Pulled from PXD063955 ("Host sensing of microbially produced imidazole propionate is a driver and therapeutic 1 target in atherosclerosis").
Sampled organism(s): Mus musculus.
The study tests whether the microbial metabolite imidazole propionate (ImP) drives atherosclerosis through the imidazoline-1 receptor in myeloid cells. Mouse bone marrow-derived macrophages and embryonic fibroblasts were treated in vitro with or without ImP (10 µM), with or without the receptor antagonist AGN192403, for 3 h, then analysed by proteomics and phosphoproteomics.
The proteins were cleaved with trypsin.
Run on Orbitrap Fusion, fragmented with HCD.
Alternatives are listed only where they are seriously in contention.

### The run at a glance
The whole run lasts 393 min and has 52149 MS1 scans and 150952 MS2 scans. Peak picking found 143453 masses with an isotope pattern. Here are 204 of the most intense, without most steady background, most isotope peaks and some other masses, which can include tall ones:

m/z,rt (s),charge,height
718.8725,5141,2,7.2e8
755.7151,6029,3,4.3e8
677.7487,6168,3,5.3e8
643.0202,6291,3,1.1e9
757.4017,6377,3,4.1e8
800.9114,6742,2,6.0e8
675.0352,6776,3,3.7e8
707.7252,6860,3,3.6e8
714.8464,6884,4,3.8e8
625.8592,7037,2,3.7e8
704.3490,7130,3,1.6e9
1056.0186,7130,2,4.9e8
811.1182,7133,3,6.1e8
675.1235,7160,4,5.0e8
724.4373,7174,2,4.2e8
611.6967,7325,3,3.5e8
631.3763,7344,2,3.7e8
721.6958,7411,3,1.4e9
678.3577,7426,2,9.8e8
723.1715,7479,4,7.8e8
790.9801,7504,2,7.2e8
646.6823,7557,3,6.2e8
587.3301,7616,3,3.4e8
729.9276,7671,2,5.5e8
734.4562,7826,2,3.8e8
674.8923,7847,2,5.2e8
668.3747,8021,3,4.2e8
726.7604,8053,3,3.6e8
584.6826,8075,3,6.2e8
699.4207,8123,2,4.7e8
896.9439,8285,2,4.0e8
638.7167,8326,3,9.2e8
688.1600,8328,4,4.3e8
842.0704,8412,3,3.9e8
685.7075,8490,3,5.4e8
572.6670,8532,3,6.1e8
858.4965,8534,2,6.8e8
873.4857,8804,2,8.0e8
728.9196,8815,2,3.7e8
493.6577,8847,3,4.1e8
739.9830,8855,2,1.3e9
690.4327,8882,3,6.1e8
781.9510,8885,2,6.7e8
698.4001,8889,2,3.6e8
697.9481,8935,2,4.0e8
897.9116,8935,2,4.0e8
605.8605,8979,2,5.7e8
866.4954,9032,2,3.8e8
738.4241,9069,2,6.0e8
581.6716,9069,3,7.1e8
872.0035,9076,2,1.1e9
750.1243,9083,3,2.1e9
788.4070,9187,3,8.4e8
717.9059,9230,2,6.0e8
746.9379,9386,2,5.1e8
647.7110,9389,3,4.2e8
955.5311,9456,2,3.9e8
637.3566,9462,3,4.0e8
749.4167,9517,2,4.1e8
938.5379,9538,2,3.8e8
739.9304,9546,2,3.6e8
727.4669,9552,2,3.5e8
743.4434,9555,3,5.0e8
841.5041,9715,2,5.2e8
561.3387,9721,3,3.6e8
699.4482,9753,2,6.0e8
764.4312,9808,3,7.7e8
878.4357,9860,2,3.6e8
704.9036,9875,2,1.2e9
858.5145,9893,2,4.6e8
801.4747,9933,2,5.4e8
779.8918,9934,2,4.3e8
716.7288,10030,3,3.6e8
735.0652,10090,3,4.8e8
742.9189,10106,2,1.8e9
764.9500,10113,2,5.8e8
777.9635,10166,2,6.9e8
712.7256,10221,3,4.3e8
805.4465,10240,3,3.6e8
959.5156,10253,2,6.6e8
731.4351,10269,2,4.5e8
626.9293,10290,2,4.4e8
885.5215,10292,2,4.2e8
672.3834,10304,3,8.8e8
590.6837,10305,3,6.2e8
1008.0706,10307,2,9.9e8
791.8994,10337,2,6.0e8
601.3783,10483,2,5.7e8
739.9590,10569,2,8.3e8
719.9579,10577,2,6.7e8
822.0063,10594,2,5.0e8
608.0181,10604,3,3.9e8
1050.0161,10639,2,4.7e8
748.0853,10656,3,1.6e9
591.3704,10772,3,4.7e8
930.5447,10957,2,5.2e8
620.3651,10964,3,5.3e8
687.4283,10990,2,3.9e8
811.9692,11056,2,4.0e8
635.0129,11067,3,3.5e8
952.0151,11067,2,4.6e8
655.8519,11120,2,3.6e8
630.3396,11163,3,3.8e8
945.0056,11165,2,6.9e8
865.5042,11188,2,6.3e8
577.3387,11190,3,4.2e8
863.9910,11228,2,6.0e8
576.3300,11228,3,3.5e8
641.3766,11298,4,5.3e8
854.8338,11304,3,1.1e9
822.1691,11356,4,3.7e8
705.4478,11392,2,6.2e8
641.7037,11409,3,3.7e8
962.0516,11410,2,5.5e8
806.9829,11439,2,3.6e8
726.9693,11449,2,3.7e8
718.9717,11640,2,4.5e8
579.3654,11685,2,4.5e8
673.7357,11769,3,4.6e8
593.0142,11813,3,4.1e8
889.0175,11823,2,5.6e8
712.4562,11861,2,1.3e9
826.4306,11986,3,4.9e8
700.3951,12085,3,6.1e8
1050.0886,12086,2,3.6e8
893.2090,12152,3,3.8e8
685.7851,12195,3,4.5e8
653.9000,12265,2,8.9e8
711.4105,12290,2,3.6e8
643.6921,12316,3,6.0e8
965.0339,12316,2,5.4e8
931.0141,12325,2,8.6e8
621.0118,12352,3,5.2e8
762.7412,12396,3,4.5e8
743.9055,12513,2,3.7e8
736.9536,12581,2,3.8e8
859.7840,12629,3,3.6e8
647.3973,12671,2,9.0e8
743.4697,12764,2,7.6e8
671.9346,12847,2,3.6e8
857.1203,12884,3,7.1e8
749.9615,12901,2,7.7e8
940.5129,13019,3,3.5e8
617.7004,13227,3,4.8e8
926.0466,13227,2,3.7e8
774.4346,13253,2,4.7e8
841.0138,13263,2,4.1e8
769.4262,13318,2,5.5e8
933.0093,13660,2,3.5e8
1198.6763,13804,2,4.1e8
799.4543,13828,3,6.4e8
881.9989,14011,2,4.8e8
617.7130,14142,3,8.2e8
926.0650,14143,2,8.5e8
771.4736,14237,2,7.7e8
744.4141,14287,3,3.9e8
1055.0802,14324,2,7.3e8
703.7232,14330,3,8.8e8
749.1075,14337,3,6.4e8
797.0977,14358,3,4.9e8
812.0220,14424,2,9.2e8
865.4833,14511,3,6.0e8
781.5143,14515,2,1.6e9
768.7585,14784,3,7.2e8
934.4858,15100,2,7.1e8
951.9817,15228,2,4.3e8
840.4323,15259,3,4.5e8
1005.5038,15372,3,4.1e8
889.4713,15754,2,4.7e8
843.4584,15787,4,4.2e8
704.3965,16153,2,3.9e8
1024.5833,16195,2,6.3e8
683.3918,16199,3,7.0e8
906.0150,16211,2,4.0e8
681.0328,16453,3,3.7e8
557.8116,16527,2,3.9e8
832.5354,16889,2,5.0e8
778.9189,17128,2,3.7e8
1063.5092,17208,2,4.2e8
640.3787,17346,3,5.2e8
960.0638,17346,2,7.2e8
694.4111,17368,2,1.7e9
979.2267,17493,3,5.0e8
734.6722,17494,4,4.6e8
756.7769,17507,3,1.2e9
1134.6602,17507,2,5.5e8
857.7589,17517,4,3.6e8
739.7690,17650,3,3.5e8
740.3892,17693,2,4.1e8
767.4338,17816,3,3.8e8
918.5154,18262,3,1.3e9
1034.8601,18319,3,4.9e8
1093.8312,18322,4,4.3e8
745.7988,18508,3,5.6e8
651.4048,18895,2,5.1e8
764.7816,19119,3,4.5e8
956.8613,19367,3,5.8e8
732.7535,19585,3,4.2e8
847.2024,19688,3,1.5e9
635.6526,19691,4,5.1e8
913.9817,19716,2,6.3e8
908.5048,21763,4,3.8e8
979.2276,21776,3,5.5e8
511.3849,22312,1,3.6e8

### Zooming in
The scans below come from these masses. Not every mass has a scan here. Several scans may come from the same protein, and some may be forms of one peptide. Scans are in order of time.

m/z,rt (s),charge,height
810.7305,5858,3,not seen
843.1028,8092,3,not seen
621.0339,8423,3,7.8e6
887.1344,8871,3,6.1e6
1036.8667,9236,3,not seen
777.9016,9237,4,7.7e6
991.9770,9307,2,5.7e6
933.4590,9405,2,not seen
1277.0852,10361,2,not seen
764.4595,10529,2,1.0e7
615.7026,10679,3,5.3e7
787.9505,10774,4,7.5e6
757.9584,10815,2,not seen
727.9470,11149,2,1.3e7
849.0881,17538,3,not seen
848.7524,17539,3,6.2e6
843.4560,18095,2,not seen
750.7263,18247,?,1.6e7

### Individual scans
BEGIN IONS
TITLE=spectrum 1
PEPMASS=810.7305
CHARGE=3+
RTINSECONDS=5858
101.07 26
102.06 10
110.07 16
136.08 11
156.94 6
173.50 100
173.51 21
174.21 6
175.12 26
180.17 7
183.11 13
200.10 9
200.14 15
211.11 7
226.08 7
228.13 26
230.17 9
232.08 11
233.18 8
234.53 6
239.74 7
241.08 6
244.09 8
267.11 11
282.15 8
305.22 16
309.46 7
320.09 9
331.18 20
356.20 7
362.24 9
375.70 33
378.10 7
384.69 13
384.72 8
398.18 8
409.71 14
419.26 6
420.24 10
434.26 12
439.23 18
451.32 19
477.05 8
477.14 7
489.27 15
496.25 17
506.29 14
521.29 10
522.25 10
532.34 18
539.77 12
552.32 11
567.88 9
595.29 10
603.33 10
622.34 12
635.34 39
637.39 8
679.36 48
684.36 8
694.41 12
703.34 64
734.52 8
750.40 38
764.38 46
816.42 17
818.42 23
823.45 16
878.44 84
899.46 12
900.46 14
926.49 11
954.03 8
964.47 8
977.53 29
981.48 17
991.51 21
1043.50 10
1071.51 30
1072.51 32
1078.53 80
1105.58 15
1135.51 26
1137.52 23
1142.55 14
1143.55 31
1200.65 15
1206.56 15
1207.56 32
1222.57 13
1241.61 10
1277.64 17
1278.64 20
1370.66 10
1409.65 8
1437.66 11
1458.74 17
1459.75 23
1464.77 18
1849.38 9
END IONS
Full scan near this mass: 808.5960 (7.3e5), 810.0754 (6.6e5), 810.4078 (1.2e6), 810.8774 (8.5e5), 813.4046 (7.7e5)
Top candidate: [TMTpro]-GGSEENLC[Carbamidomethyl]AQPYHEIYTR selected as M+2 - 90%
Ion assignments: 175.12: y1; 439.23: y3; 552.32: y4; 818.42: y6; 409.71: y6²⁺; 981.48: y7; 1078.53: y8; 539.77: y8²⁺; 1277.64: y10; 1437.66: y11; 362.24: b1; 419.26: b2; 506.29: b3; 635.34: b4; 764.38: b5; 991.51: b7; 1222.57: b9; 595.29: y9-NH3²⁺; 398.18: int(PYH); 101.07: immonium Q; 102.06: immonium E; 110.07: immonium H; 136.08: immonium Y; 305.22: tag ion; 1278.64: y10+i

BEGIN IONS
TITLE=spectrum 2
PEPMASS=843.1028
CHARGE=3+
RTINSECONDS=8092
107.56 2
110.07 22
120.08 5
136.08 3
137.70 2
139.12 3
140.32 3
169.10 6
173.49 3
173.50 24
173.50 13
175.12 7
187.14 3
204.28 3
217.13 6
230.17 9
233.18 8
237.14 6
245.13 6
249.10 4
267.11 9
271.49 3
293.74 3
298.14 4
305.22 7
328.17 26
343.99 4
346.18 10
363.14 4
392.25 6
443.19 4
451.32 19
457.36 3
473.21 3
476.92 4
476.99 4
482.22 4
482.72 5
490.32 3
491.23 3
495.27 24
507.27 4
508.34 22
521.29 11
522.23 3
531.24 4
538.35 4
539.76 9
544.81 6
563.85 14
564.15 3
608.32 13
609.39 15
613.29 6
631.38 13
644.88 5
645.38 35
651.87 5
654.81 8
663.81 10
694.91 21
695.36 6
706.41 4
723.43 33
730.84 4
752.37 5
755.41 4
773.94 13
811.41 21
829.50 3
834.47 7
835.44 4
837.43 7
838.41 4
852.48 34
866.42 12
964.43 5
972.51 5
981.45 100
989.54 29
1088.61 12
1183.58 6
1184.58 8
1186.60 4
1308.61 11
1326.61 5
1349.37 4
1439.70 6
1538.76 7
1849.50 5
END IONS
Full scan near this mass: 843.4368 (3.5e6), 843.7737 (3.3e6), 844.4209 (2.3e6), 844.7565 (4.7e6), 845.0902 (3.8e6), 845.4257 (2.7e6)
Top candidate: [TMTpro]-SESSGNDPFTIVHENTGK[TMTpro] - 99%
Ion assignments: 451.32: y1; 508.34: y2; 609.39: y3; 723.43: y4; 852.48: y5; 989.54: y6; 495.27: y6²⁺; 1088.61: y7; 544.81: y7²⁺; 651.87: y9²⁺; 773.94: y11²⁺; 392.25: b1; 521.29: b2; 608.32: b3; 695.36: b4; 752.37: b5; 866.42: b6; 981.45: b7; 1326.61: b10; 1439.70: b11; 1538.76: b12; 838.41: b13²⁺; 706.41: y4-NH3; 834.47: y5-H2O; 835.44: y5-NH3; 972.51: y6-NH3; 964.43: b7-NH3; 1308.61: b10-H2O; 837.43: parent-NH3³⁺; 217.13: int(PF-CO); 237.14: int(VH); 245.13: int(PF); 249.10: int(HE-H2O); 267.11: int(HE); 328.17: int(PFT-H2O); 346.18: int(PFT); 110.07: immonium H; 120.08: immonium F; 305.22: tag ion

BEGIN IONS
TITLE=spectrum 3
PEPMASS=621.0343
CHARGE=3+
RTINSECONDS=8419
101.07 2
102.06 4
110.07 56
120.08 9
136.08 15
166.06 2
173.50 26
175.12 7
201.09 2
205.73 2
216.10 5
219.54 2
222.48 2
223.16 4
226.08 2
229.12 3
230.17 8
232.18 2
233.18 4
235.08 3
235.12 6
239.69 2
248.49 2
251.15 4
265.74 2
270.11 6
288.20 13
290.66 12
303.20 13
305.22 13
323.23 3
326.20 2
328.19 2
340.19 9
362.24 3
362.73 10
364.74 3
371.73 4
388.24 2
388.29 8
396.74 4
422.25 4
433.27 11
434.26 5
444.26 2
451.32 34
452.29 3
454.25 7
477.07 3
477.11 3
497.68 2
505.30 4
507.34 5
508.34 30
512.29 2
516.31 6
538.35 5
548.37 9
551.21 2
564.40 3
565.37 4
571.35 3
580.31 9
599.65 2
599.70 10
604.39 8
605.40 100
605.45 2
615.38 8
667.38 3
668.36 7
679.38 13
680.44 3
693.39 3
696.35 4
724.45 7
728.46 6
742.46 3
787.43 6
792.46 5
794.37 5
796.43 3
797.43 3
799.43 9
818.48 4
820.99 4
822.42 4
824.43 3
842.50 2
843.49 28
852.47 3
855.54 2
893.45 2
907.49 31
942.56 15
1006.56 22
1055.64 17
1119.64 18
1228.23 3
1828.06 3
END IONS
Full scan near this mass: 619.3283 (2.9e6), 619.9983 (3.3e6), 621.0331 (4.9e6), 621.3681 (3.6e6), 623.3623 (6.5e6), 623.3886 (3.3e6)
Top candidate: [TMTpro]-QM[Oxidation]VIDVLHPGK[TMTpro] - 99%
Ion assignments: 451.32: y1; 508.34: y2; 605.40: y3; 303.20: y3²⁺; 742.46: y4; 371.73: y4²⁺; 855.54: y5; 433.27: b1; 580.31: b2; 679.38: b3; 792.46: b4; 907.49: b5; 1006.56: b6; 1119.64: b7; 724.45: y4-H2O; 516.31: b2-CH4SO; 615.38: b3-CH4SO; 728.46: b4-CH4SO; 843.49: b5-CH4SO; 942.56: b6-CH4SO; 1055.64: b7-CH4SO; 599.70: parent-CH4SO³⁺; 223.16: int(LH-CO); 229.12: int(ID); 235.12: int(HP); 251.15: int(LH); 328.19: int(VID); 101.07: immonium Q; 110.07: immonium H; 305.22: tag ion

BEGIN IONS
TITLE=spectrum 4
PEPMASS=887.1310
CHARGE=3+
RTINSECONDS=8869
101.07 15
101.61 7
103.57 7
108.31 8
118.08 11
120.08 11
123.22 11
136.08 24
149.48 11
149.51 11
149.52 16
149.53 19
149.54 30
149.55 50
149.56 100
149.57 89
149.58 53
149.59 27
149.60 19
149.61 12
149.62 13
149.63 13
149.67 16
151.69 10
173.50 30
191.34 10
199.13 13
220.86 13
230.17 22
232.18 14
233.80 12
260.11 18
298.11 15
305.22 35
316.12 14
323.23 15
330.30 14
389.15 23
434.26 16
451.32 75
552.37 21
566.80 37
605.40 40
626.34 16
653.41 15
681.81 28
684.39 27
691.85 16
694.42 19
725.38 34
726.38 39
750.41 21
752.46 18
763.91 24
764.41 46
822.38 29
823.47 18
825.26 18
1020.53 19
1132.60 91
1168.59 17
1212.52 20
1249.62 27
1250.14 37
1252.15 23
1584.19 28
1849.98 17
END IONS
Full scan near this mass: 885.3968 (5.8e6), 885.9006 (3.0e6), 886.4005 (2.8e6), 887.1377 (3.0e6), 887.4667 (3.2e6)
Top candidate: [TMTpro]-DAESDK[TMTpro]LC[Carbamidomethyl]PPDEGWK[TMTpro] - 99%
Ion assignments: 451.32: y1; 694.42: y3; 823.47: y4; 1132.60: y7; 566.80: y7²⁺; 1020.53: y12²⁺; 822.38: b5; 684.39: b7²⁺; 764.41: b8²⁺; 305.22: tag ion

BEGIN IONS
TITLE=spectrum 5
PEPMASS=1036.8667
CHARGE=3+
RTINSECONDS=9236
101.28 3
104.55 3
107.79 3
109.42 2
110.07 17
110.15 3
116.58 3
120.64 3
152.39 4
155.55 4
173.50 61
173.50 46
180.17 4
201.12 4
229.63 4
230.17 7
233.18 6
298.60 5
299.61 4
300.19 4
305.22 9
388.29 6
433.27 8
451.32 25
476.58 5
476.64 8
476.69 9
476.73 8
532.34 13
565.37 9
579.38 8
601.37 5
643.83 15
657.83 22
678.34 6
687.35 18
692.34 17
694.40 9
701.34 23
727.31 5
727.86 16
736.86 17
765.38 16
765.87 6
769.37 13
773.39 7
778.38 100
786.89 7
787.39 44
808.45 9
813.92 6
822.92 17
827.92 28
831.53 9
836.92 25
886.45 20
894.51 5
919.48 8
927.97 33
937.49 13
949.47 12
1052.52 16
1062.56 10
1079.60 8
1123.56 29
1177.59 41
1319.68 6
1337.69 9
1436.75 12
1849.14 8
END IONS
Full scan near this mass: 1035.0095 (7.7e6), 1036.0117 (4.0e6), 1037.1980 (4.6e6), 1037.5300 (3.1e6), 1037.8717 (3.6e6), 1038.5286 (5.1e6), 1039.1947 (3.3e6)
Top candidate: [TMTpro]-QVC[Carbamidomethyl]QELDHSATVVTIADENENK[TMTpro] - 99%
Ion assignments: 451.32: y1; 565.37: y2; 694.40: y3; 808.45: y4; 937.49: y5; 1052.52: y6; 1123.56: y7; 1337.69: y9; 1436.75: y10; 433.27: b1; 532.34: b2; 949.47: b5; 1062.56: b6; 1177.59: b7; 657.83: b8²⁺; 701.34: b9²⁺; 736.86: b10²⁺; 787.39: b11²⁺; 836.92: b12²⁺; 886.45: b13²⁺; 919.48: y5-H2O; 1319.68: y9-H2O; 692.34: b9-H2O²⁺; 727.86: b10-H2O²⁺; 778.38: b11-H2O²⁺; 827.92: b12-H2O²⁺; 927.97: b14-H2O²⁺; 201.12: int(TV); 300.19: int(TVV); 110.07: immonium H; 305.22: tag ion

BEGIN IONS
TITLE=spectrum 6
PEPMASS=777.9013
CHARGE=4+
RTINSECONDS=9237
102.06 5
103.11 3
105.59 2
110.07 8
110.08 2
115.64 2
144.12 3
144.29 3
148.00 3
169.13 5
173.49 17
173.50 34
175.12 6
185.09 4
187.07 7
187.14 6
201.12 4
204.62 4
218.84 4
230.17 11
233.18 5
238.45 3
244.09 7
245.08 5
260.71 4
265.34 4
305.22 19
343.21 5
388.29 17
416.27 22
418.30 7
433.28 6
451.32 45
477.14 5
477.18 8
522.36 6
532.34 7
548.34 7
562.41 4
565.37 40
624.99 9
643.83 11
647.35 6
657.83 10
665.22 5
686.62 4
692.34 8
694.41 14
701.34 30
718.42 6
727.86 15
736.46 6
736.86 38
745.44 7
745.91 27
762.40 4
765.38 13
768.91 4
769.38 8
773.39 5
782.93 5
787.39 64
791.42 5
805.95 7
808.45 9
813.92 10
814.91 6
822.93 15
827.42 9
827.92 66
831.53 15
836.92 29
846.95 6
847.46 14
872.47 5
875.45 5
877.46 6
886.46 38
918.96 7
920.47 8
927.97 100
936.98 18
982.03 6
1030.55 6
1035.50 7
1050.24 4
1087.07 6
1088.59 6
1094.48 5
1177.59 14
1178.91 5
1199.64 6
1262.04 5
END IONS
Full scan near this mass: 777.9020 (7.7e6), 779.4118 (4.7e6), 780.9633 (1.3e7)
Same neutral mass as scan 5, in a different charge state and at about the same time. Shared peaks include that scan's b10²⁺, b11²⁺, b12²⁺, b13²⁺, y1, y2, y3 and y4.
Top candidate: [TMTpro]-QVC[Carbamidomethyl]QELDHSATVVTIADENENK[TMTpro] - 99%
Ion assignments: 451.32: y1; 565.37: y2; 694.41: y3; 808.45: y4; 433.28: b1; 532.34: b2; 1177.59: b7; 657.83: b8²⁺; 701.34: b9²⁺; 736.86: b10²⁺; 787.39: b11²⁺; 836.92: b12²⁺; 886.46: b13²⁺; 936.98: b14²⁺; 548.34: y2-NH3; 920.47: y5-NH3; 1035.50: y6-NH3; 692.34: b9-H2O²⁺; 727.86: b10-H2O²⁺; 827.92: b12-H2O²⁺; 877.46: b13-H2O²⁺; 927.97: b14-H2O²⁺; 187.07: int(AD); 201.12: int(TV); 244.09: int(EN); 245.08: int(DE); 102.06: immonium E; 110.07: immonium H; 305.22: tag ion

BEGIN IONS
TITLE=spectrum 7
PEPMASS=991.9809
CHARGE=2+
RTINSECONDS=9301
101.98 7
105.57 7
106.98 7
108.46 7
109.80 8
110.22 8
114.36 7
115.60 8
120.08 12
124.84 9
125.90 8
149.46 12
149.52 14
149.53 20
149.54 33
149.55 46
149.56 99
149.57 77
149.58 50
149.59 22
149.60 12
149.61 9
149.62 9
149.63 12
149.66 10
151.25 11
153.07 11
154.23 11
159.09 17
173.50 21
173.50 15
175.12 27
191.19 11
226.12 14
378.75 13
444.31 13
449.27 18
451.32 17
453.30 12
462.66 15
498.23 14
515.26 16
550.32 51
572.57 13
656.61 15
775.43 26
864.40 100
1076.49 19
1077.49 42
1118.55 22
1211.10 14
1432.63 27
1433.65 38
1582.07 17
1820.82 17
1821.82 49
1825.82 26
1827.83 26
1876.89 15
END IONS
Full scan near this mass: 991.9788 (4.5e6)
Top candidate: [TMTpro]-GSTPQMPDWYNPER selected as M+1 - 99%
Ion assignments: 175.12: y1; 515.26: y4; 864.40: y6; 1076.49: y8; 1432.63: y11; 449.27: b2; 550.32: b3; 775.43: b5; 1118.55: b8; 498.23: y4-NH3; 159.09: immonium W; 1077.49: y8+i

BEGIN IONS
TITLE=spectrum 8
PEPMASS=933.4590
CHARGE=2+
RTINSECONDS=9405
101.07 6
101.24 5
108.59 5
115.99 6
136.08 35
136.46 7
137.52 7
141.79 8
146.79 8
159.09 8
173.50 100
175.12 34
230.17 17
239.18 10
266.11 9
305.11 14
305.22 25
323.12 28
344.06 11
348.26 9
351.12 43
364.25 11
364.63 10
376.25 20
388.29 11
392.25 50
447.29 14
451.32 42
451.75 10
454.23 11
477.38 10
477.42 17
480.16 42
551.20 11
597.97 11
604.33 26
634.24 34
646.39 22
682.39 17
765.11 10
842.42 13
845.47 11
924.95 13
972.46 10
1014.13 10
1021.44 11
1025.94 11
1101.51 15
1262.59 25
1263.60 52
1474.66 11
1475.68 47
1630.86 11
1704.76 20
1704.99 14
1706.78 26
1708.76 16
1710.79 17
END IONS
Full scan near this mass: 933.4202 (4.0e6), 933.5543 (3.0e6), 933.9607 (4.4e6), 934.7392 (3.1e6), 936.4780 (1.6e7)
Top candidate: [TMTpro]-SPDLQGSWQWSDR - 90%
Ion assignments: 175.12: y1; 1021.44: y8; 1262.59: y10; 1474.66: y12; 392.25: b1; 604.33: b3; 845.47: b5; 364.25: a1; 924.95: parent-NH3²⁺; 101.07: immonium Q; 159.09: immonium W; 305.22: tag ion

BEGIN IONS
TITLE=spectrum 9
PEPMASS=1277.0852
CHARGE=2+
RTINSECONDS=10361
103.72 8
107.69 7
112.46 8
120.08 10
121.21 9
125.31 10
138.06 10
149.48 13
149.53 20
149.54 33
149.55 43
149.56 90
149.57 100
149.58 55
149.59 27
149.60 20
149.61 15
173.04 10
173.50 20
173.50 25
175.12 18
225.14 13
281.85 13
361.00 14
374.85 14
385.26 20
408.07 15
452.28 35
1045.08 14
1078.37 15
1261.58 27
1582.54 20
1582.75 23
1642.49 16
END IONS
Top candidate: unassigned

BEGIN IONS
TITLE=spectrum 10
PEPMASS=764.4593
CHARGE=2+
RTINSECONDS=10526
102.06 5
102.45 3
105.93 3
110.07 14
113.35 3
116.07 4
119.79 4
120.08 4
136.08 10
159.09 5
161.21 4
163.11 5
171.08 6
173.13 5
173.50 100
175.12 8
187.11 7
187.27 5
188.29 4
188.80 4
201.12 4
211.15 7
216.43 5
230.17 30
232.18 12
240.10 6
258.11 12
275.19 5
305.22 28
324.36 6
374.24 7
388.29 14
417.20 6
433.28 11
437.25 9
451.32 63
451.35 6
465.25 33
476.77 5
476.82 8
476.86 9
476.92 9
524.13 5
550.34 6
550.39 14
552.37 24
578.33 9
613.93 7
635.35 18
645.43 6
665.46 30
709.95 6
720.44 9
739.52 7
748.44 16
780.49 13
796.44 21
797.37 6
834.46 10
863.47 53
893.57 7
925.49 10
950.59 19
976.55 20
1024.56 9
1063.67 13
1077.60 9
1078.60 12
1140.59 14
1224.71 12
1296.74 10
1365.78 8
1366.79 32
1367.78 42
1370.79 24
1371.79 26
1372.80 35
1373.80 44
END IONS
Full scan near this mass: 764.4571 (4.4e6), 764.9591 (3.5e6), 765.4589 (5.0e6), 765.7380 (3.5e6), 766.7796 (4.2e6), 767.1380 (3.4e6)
Top candidate: [TMTpro]-C[Carbamidomethyl]LGLDITK[TMTpro] - 99%
Ion assignments: 451.32: y1; 552.37: y2; 665.46: y3; 780.49: y4; 893.57: y5; 950.59: y6; 1063.67: y7; 465.25: b1; 578.33: b2; 635.35: b3; 748.44: b4; 863.47: b5; 976.55: b6; 1077.60: b7; 437.25: a1; 550.34: a2; 720.44: a4; 305.22: tag ion

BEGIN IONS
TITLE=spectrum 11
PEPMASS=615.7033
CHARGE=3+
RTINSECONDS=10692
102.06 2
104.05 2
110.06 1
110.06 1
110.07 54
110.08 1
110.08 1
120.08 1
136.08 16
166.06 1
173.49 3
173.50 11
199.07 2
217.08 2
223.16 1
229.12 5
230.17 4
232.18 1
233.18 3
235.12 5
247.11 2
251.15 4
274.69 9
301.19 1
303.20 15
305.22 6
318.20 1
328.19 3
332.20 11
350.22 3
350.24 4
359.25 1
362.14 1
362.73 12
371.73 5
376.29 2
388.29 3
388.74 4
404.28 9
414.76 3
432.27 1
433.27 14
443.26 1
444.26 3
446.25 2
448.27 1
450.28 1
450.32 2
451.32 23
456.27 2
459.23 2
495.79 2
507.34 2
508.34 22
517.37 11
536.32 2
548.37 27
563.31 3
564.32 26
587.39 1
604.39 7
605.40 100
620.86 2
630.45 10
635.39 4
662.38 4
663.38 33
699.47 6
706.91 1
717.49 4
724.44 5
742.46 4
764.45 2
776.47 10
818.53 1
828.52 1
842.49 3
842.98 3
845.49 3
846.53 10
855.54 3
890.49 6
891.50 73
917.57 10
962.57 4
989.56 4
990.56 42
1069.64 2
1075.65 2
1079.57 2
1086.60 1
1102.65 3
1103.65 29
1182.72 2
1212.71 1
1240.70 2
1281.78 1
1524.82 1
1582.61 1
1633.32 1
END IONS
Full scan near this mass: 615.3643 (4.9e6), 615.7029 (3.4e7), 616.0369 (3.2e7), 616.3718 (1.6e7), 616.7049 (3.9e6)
Against scan 3, this peptide measures about 15.99 Da lighter. The peaks in common include scan 3's b1, y1, y2, y3, y3²⁺, y4, y4²⁺ and y5. Shifted by that mass: that scan's b2 to 564.32, b3 to 663.38, b4 to 776.47, b5 to 891.50, b6 to 990.56.
Top candidate: [TMTpro]-QMVIDVLHPGK[TMTpro] - 99%
Ion assignments: 451.32: y1; 508.34: y2; 605.40: y3; 303.20: y3²⁺; 742.46: y4; 371.73: y4²⁺; 855.54: y5; 1069.64: y7; 1182.72: y8; 1281.78: y9; 433.27: b1; 564.32: b2; 663.38: b3; 776.47: b4; 891.50: b5; 990.56: b6; 1103.65: b7; 1240.70: b8; 620.86: b8²⁺; 587.39: y3-H2O; 724.44: y4-H2O; 536.32: a2; 635.39: a3; 962.57: a6; 1075.65: a7; 1212.71: a8; 223.16: int(LH-CO); 229.12: int(ID); 235.12: int(HP); 251.15: int(LH); 328.19: int(VID); 350.22: int(VLH); 459.23: int(MVID); 104.05: immonium M; 110.07: immonium H; 305.22: tag ion
Probably co-isolated: [TMTpro]-VILSEAYTDPK[TMTpro] [z=3] - 517.37: b2; 548.37: y2; 630.45: b3; 717.49: b4; 764.45: y4; 846.53: b5; 917.57: b6

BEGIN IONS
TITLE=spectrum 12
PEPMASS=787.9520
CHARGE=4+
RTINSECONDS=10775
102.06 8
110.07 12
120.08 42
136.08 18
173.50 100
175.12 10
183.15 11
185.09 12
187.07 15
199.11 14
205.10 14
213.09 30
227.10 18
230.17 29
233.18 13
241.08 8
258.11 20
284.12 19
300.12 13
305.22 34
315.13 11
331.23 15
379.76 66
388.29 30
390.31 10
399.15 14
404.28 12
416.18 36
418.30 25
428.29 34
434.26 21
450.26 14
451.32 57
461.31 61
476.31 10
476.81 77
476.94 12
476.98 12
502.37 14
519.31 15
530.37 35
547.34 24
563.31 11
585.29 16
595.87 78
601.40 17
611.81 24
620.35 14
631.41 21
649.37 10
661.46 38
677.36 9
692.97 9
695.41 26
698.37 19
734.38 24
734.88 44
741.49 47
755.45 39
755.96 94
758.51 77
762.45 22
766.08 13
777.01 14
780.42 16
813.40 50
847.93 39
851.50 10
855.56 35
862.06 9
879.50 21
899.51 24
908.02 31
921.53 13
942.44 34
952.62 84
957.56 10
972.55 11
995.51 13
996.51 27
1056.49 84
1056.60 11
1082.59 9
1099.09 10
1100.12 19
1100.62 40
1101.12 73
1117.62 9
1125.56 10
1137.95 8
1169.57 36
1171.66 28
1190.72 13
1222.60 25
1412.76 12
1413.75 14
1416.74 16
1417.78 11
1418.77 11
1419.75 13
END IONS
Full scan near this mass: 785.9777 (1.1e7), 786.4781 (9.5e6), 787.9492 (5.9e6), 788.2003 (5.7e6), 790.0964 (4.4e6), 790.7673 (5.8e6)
Top candidate: [TMTpro]-EYTDENIQEGLAPK[TMTpro]PPPPIK[TMTpro] - 99%
Ion assignments: 451.32: y1; 661.46: y3; 331.23: y3²⁺; 758.51: y4; 379.76: y4²⁺; 855.56: y5; 428.29: y5²⁺; 952.62: y6; 476.81: y6²⁺; 692.97: y7²⁺; 741.49: y8²⁺; 777.01: y9²⁺; 862.06: y11²⁺; 851.50: y18³⁺; 434.26: b1; 698.37: b3; 813.40: b4; 942.44: b5; 1056.49: b6; 1169.57: b7; 1099.09: b14²⁺; 315.13: int(QEG); 601.40: int(APK[TMTpro]); 102.06: immonium E; 136.08: immonium Y; 305.22: tag ion

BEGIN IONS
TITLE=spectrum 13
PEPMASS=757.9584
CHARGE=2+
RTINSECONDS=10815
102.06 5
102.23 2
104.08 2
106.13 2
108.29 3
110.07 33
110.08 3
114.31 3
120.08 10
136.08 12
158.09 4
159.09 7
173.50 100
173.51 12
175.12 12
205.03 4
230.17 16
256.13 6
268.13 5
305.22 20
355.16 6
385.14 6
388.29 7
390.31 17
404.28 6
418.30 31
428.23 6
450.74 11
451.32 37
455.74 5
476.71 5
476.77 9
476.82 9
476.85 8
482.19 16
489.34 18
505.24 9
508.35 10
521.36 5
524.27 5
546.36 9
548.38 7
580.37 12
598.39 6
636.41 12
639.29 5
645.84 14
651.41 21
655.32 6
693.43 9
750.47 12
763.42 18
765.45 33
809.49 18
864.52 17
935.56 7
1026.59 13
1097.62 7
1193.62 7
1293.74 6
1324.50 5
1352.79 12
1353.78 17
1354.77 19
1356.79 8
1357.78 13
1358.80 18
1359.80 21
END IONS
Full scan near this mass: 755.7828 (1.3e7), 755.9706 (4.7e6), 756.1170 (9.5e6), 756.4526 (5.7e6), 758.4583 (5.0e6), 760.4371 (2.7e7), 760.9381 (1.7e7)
Top candidate: [TMTpro]-LAFEVAEK[TMTpro] - 99%
Ion assignments: 451.32: y1; 580.37: y2; 651.41: y3; 750.47: y4; 1026.59: y6; 1097.62: y7; 418.30: b1; 489.34: b2; 636.41: b3; 765.45: b4; 864.52: b5; 935.56: b6; 390.31: a1; 102.06: immonium E; 120.08: immonium F; 305.22: tag ion

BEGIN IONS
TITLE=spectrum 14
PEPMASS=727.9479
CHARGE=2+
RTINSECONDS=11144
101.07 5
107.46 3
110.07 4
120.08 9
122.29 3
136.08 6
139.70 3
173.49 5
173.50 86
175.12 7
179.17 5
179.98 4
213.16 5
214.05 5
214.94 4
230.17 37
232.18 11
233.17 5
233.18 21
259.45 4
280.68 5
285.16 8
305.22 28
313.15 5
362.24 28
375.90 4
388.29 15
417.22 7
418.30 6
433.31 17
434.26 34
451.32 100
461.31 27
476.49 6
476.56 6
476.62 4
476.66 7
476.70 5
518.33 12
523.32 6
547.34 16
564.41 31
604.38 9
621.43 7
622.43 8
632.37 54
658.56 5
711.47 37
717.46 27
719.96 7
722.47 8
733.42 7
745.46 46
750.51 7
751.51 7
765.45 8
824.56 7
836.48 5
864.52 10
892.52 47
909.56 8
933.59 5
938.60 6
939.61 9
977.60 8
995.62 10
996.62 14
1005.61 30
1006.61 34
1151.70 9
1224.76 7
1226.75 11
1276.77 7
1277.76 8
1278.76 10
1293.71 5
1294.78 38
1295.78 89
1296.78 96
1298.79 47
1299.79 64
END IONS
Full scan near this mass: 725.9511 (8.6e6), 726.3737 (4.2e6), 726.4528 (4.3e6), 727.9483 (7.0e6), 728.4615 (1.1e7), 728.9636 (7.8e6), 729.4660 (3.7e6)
Top candidate: [TMTpro]-EIWTGLK[TMTpro] - 85%
Ion assignments: 451.32: y1; 564.41: y2; 621.43: y3; 722.47: y4; 434.26: b1; 547.34: b2; 733.42: b3; 433.31: y1-H2O; 305.22: tag ion

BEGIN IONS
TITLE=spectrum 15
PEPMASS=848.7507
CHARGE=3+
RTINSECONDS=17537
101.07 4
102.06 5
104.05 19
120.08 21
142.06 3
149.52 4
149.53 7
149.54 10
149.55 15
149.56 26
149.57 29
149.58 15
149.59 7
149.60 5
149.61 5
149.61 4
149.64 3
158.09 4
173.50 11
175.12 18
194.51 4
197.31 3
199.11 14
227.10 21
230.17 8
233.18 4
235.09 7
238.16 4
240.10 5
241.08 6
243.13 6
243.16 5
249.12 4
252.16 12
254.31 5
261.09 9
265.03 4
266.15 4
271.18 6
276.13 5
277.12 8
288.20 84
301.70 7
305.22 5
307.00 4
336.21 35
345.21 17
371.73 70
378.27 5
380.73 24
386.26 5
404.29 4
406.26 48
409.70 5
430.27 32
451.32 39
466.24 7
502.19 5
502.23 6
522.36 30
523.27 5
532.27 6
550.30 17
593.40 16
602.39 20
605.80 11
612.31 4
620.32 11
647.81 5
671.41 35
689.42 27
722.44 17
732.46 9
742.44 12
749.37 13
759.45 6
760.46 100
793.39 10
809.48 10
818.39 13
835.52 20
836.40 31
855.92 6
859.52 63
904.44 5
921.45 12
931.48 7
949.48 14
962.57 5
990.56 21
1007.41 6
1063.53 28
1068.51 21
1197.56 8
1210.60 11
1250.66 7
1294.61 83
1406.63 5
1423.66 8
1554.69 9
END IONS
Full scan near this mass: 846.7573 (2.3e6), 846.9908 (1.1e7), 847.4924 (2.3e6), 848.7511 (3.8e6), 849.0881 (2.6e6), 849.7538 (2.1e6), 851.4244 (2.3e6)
Top candidate: [TMTpro]-TPVSAVMMEPEFQQDFDIR - 99%
Ion assignments: 175.12: y1; 288.20: y2; 550.30: y4; 793.39: y6; 921.45: y7; 1068.51: y8; 1197.56: y9; 1294.61: y10; 647.81: y10²⁺; 1423.66: y11; 1554.69: y12; 406.26: b1; 602.39: b3; 689.42: b4; 760.46: b5; 859.52: b6; 990.56: b7; 1250.66: b9; 158.09: y1-NH3; 271.18: y2-NH3; 1406.63: y11-NH3; 671.41: b4-H2O; 742.44: b5-H2O; 378.27: a1; 732.46: a5; 962.57: a7; 199.11: int(EP-CO); 227.10: int(EP); 249.12: int(EF-CO); 261.09: int(ME); 276.13: int(FQ); 277.12: int(EF); 502.23: int(PEFQ); 101.07: immonium Q; 102.06: immonium E; 104.05: immonium M; 120.08: immonium F; 305.22: tag ion
Probably co-isolated: [TMTpro]-EADESLNFEEQILEAAK[TMTpro] [z=3] - 451.32: y1; 522.36: y2; 593.40: y3; 620.32: b3; 722.44: y4; 749.37: b4; 835.52: y5; 836.40: b5; 949.48: b6; 1063.53: b7; 1210.60: b8

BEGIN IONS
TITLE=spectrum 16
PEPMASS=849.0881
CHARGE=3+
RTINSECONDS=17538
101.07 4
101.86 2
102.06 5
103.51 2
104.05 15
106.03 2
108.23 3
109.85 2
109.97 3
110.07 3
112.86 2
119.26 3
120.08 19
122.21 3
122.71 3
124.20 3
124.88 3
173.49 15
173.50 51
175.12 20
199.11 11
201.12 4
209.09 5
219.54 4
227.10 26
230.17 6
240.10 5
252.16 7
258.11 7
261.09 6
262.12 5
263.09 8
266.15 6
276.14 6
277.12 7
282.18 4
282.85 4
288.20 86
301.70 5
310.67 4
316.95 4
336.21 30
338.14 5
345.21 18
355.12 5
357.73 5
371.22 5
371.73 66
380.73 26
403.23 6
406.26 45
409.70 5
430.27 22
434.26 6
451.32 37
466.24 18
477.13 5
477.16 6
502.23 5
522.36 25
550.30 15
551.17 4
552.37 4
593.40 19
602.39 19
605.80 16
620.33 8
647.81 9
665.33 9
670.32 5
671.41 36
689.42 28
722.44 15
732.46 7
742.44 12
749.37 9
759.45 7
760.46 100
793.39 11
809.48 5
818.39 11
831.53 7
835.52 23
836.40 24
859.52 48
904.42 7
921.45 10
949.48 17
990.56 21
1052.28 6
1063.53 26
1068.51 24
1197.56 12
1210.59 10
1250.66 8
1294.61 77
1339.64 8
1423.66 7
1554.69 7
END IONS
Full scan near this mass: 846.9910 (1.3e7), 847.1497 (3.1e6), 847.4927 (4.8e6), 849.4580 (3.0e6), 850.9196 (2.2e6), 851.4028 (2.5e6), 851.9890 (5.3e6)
Top candidate: [TMTpro]-TPVSAVMMEPEFQQDFDIR selected as M+1 - 99%
Ion assignments: 175.12: y1; 288.20: y2; 403.23: y3; 550.30: y4; 665.33: y5; 793.39: y6; 921.45: y7; 1068.51: y8; 1197.56: y9; 1294.61: y10; 647.81: y10²⁺; 1423.66: y11; 1554.69: y12; 406.26: b1; 602.39: b3; 689.42: b4; 760.46: b5; 859.52: b6; 990.56: b7; 1250.66: b9; 904.42: y7-NH3; 671.41: b4-H2O; 742.44: b5-H2O; 732.46: a5; 831.53: a6; 199.11: int(EP-CO); 209.09: int(EP-H2O); 227.10: int(EP); 261.09: int(ME); 263.09: int(MM); 276.14: int(FQ); 277.12: int(EF); 502.23: int(PEFQ); 101.07: immonium Q; 102.06: immonium E; 104.05: immonium M; 120.08: immonium F

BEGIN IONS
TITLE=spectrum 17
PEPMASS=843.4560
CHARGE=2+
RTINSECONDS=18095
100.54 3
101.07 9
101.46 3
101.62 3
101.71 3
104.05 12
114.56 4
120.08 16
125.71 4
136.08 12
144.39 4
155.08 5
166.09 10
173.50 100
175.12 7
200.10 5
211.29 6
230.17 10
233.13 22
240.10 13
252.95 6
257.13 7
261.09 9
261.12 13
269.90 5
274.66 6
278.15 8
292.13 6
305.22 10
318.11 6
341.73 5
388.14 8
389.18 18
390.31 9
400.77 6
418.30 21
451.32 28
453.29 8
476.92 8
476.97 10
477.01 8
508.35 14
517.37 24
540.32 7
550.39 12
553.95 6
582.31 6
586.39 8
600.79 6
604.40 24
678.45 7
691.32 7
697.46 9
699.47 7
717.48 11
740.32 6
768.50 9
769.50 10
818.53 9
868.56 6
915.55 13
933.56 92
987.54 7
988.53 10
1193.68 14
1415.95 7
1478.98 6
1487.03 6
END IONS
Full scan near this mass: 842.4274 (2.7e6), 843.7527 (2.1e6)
Top candidate: [TMTpro]-LVSITDPYQQAF - 99%
Ion assignments: 166.09: y1; 418.30: b1; 517.37: b2; 604.40: b3; 717.48: b4; 818.53: b5; 933.56: b6; 1193.68: b8; 586.39: b3-H2O; 699.47: b4-H2O; 915.55: b6-H2O; 390.31: a1; 389.18: int(PYQ); 101.07: immonium Q; 120.08: immonium F; 136.08: immonium Y; 305.22: tag ion

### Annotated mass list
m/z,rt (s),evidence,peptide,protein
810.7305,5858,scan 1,[TMTpro]-GGSEENLC[Carbamidomethyl]AQPYHEIYTR selected as M+2,Ly75
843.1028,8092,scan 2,[TMTpro]-SESSGNDPFTIVHENTGK[TMTpro],Ly75
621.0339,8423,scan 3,[TMTpro]-QM[Oxidation]VIDVLHPGK[TMTpro],Rps24
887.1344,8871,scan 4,[TMTpro]-DAESDK[TMTpro]LC[Carbamidomethyl]PPDEGWK[TMTpro],Ly75
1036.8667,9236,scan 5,[TMTpro]-QVC[Carbamidomethyl]QELDHSATVVTIADENENK[TMTpro],Ly75
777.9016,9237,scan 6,[TMTpro]-QVC[Carbamidomethyl]QELDHSATVVTIADENENK[TMTpro],Ly75
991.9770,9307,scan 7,[TMTpro]-GSTPQMPDWYNPER selected as M+1,Ly75
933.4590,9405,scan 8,[TMTpro]-SPDLQGSWQWSDR,Ly75
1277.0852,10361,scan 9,not assigned,-
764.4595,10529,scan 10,[TMTpro]-C[Carbamidomethyl]LGLDITK[TMTpro],Ly75
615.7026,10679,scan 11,[TMTpro]-QMVIDVLHPGK[TMTpro],Rps24
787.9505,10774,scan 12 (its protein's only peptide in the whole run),[TMTpro]-EYTDENIQEGLAPK[TMTpro]PPPPIK[TMTpro],Med7 (rests on one peptide)
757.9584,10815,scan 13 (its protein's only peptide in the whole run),[TMTpro]-LAFEVAEK[TMTpro],Micall1 (rests on one peptide)
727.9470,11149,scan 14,[TMTpro]-EIWTGLK[TMTpro],Ly75 (or a close relative)
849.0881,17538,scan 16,[TMTpro]-TPVSAVMMEPEFQQDFDIR selected as M+1,Ly75
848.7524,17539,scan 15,[TMTpro]-TPVSAVMMEPEFQQDFDIR,Ly75
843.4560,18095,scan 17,[TMTpro]-LVSITDPYQQAF,Ly75
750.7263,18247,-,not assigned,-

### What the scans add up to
- Scans 1, 2, 4, 5, 6, 7, 8, 10, 14, 15, 16 and 17: 10 peptides of Lymphocyte antigen 75 (Ly75, Q60767). These scans cover residues 28-45, 83-90, 143-160, 420-426, 494-508, 719-750, 795-808, 1139-1150 and 1562-1583 of its 1723 residues. 1 of the peptides could also come from a close relative.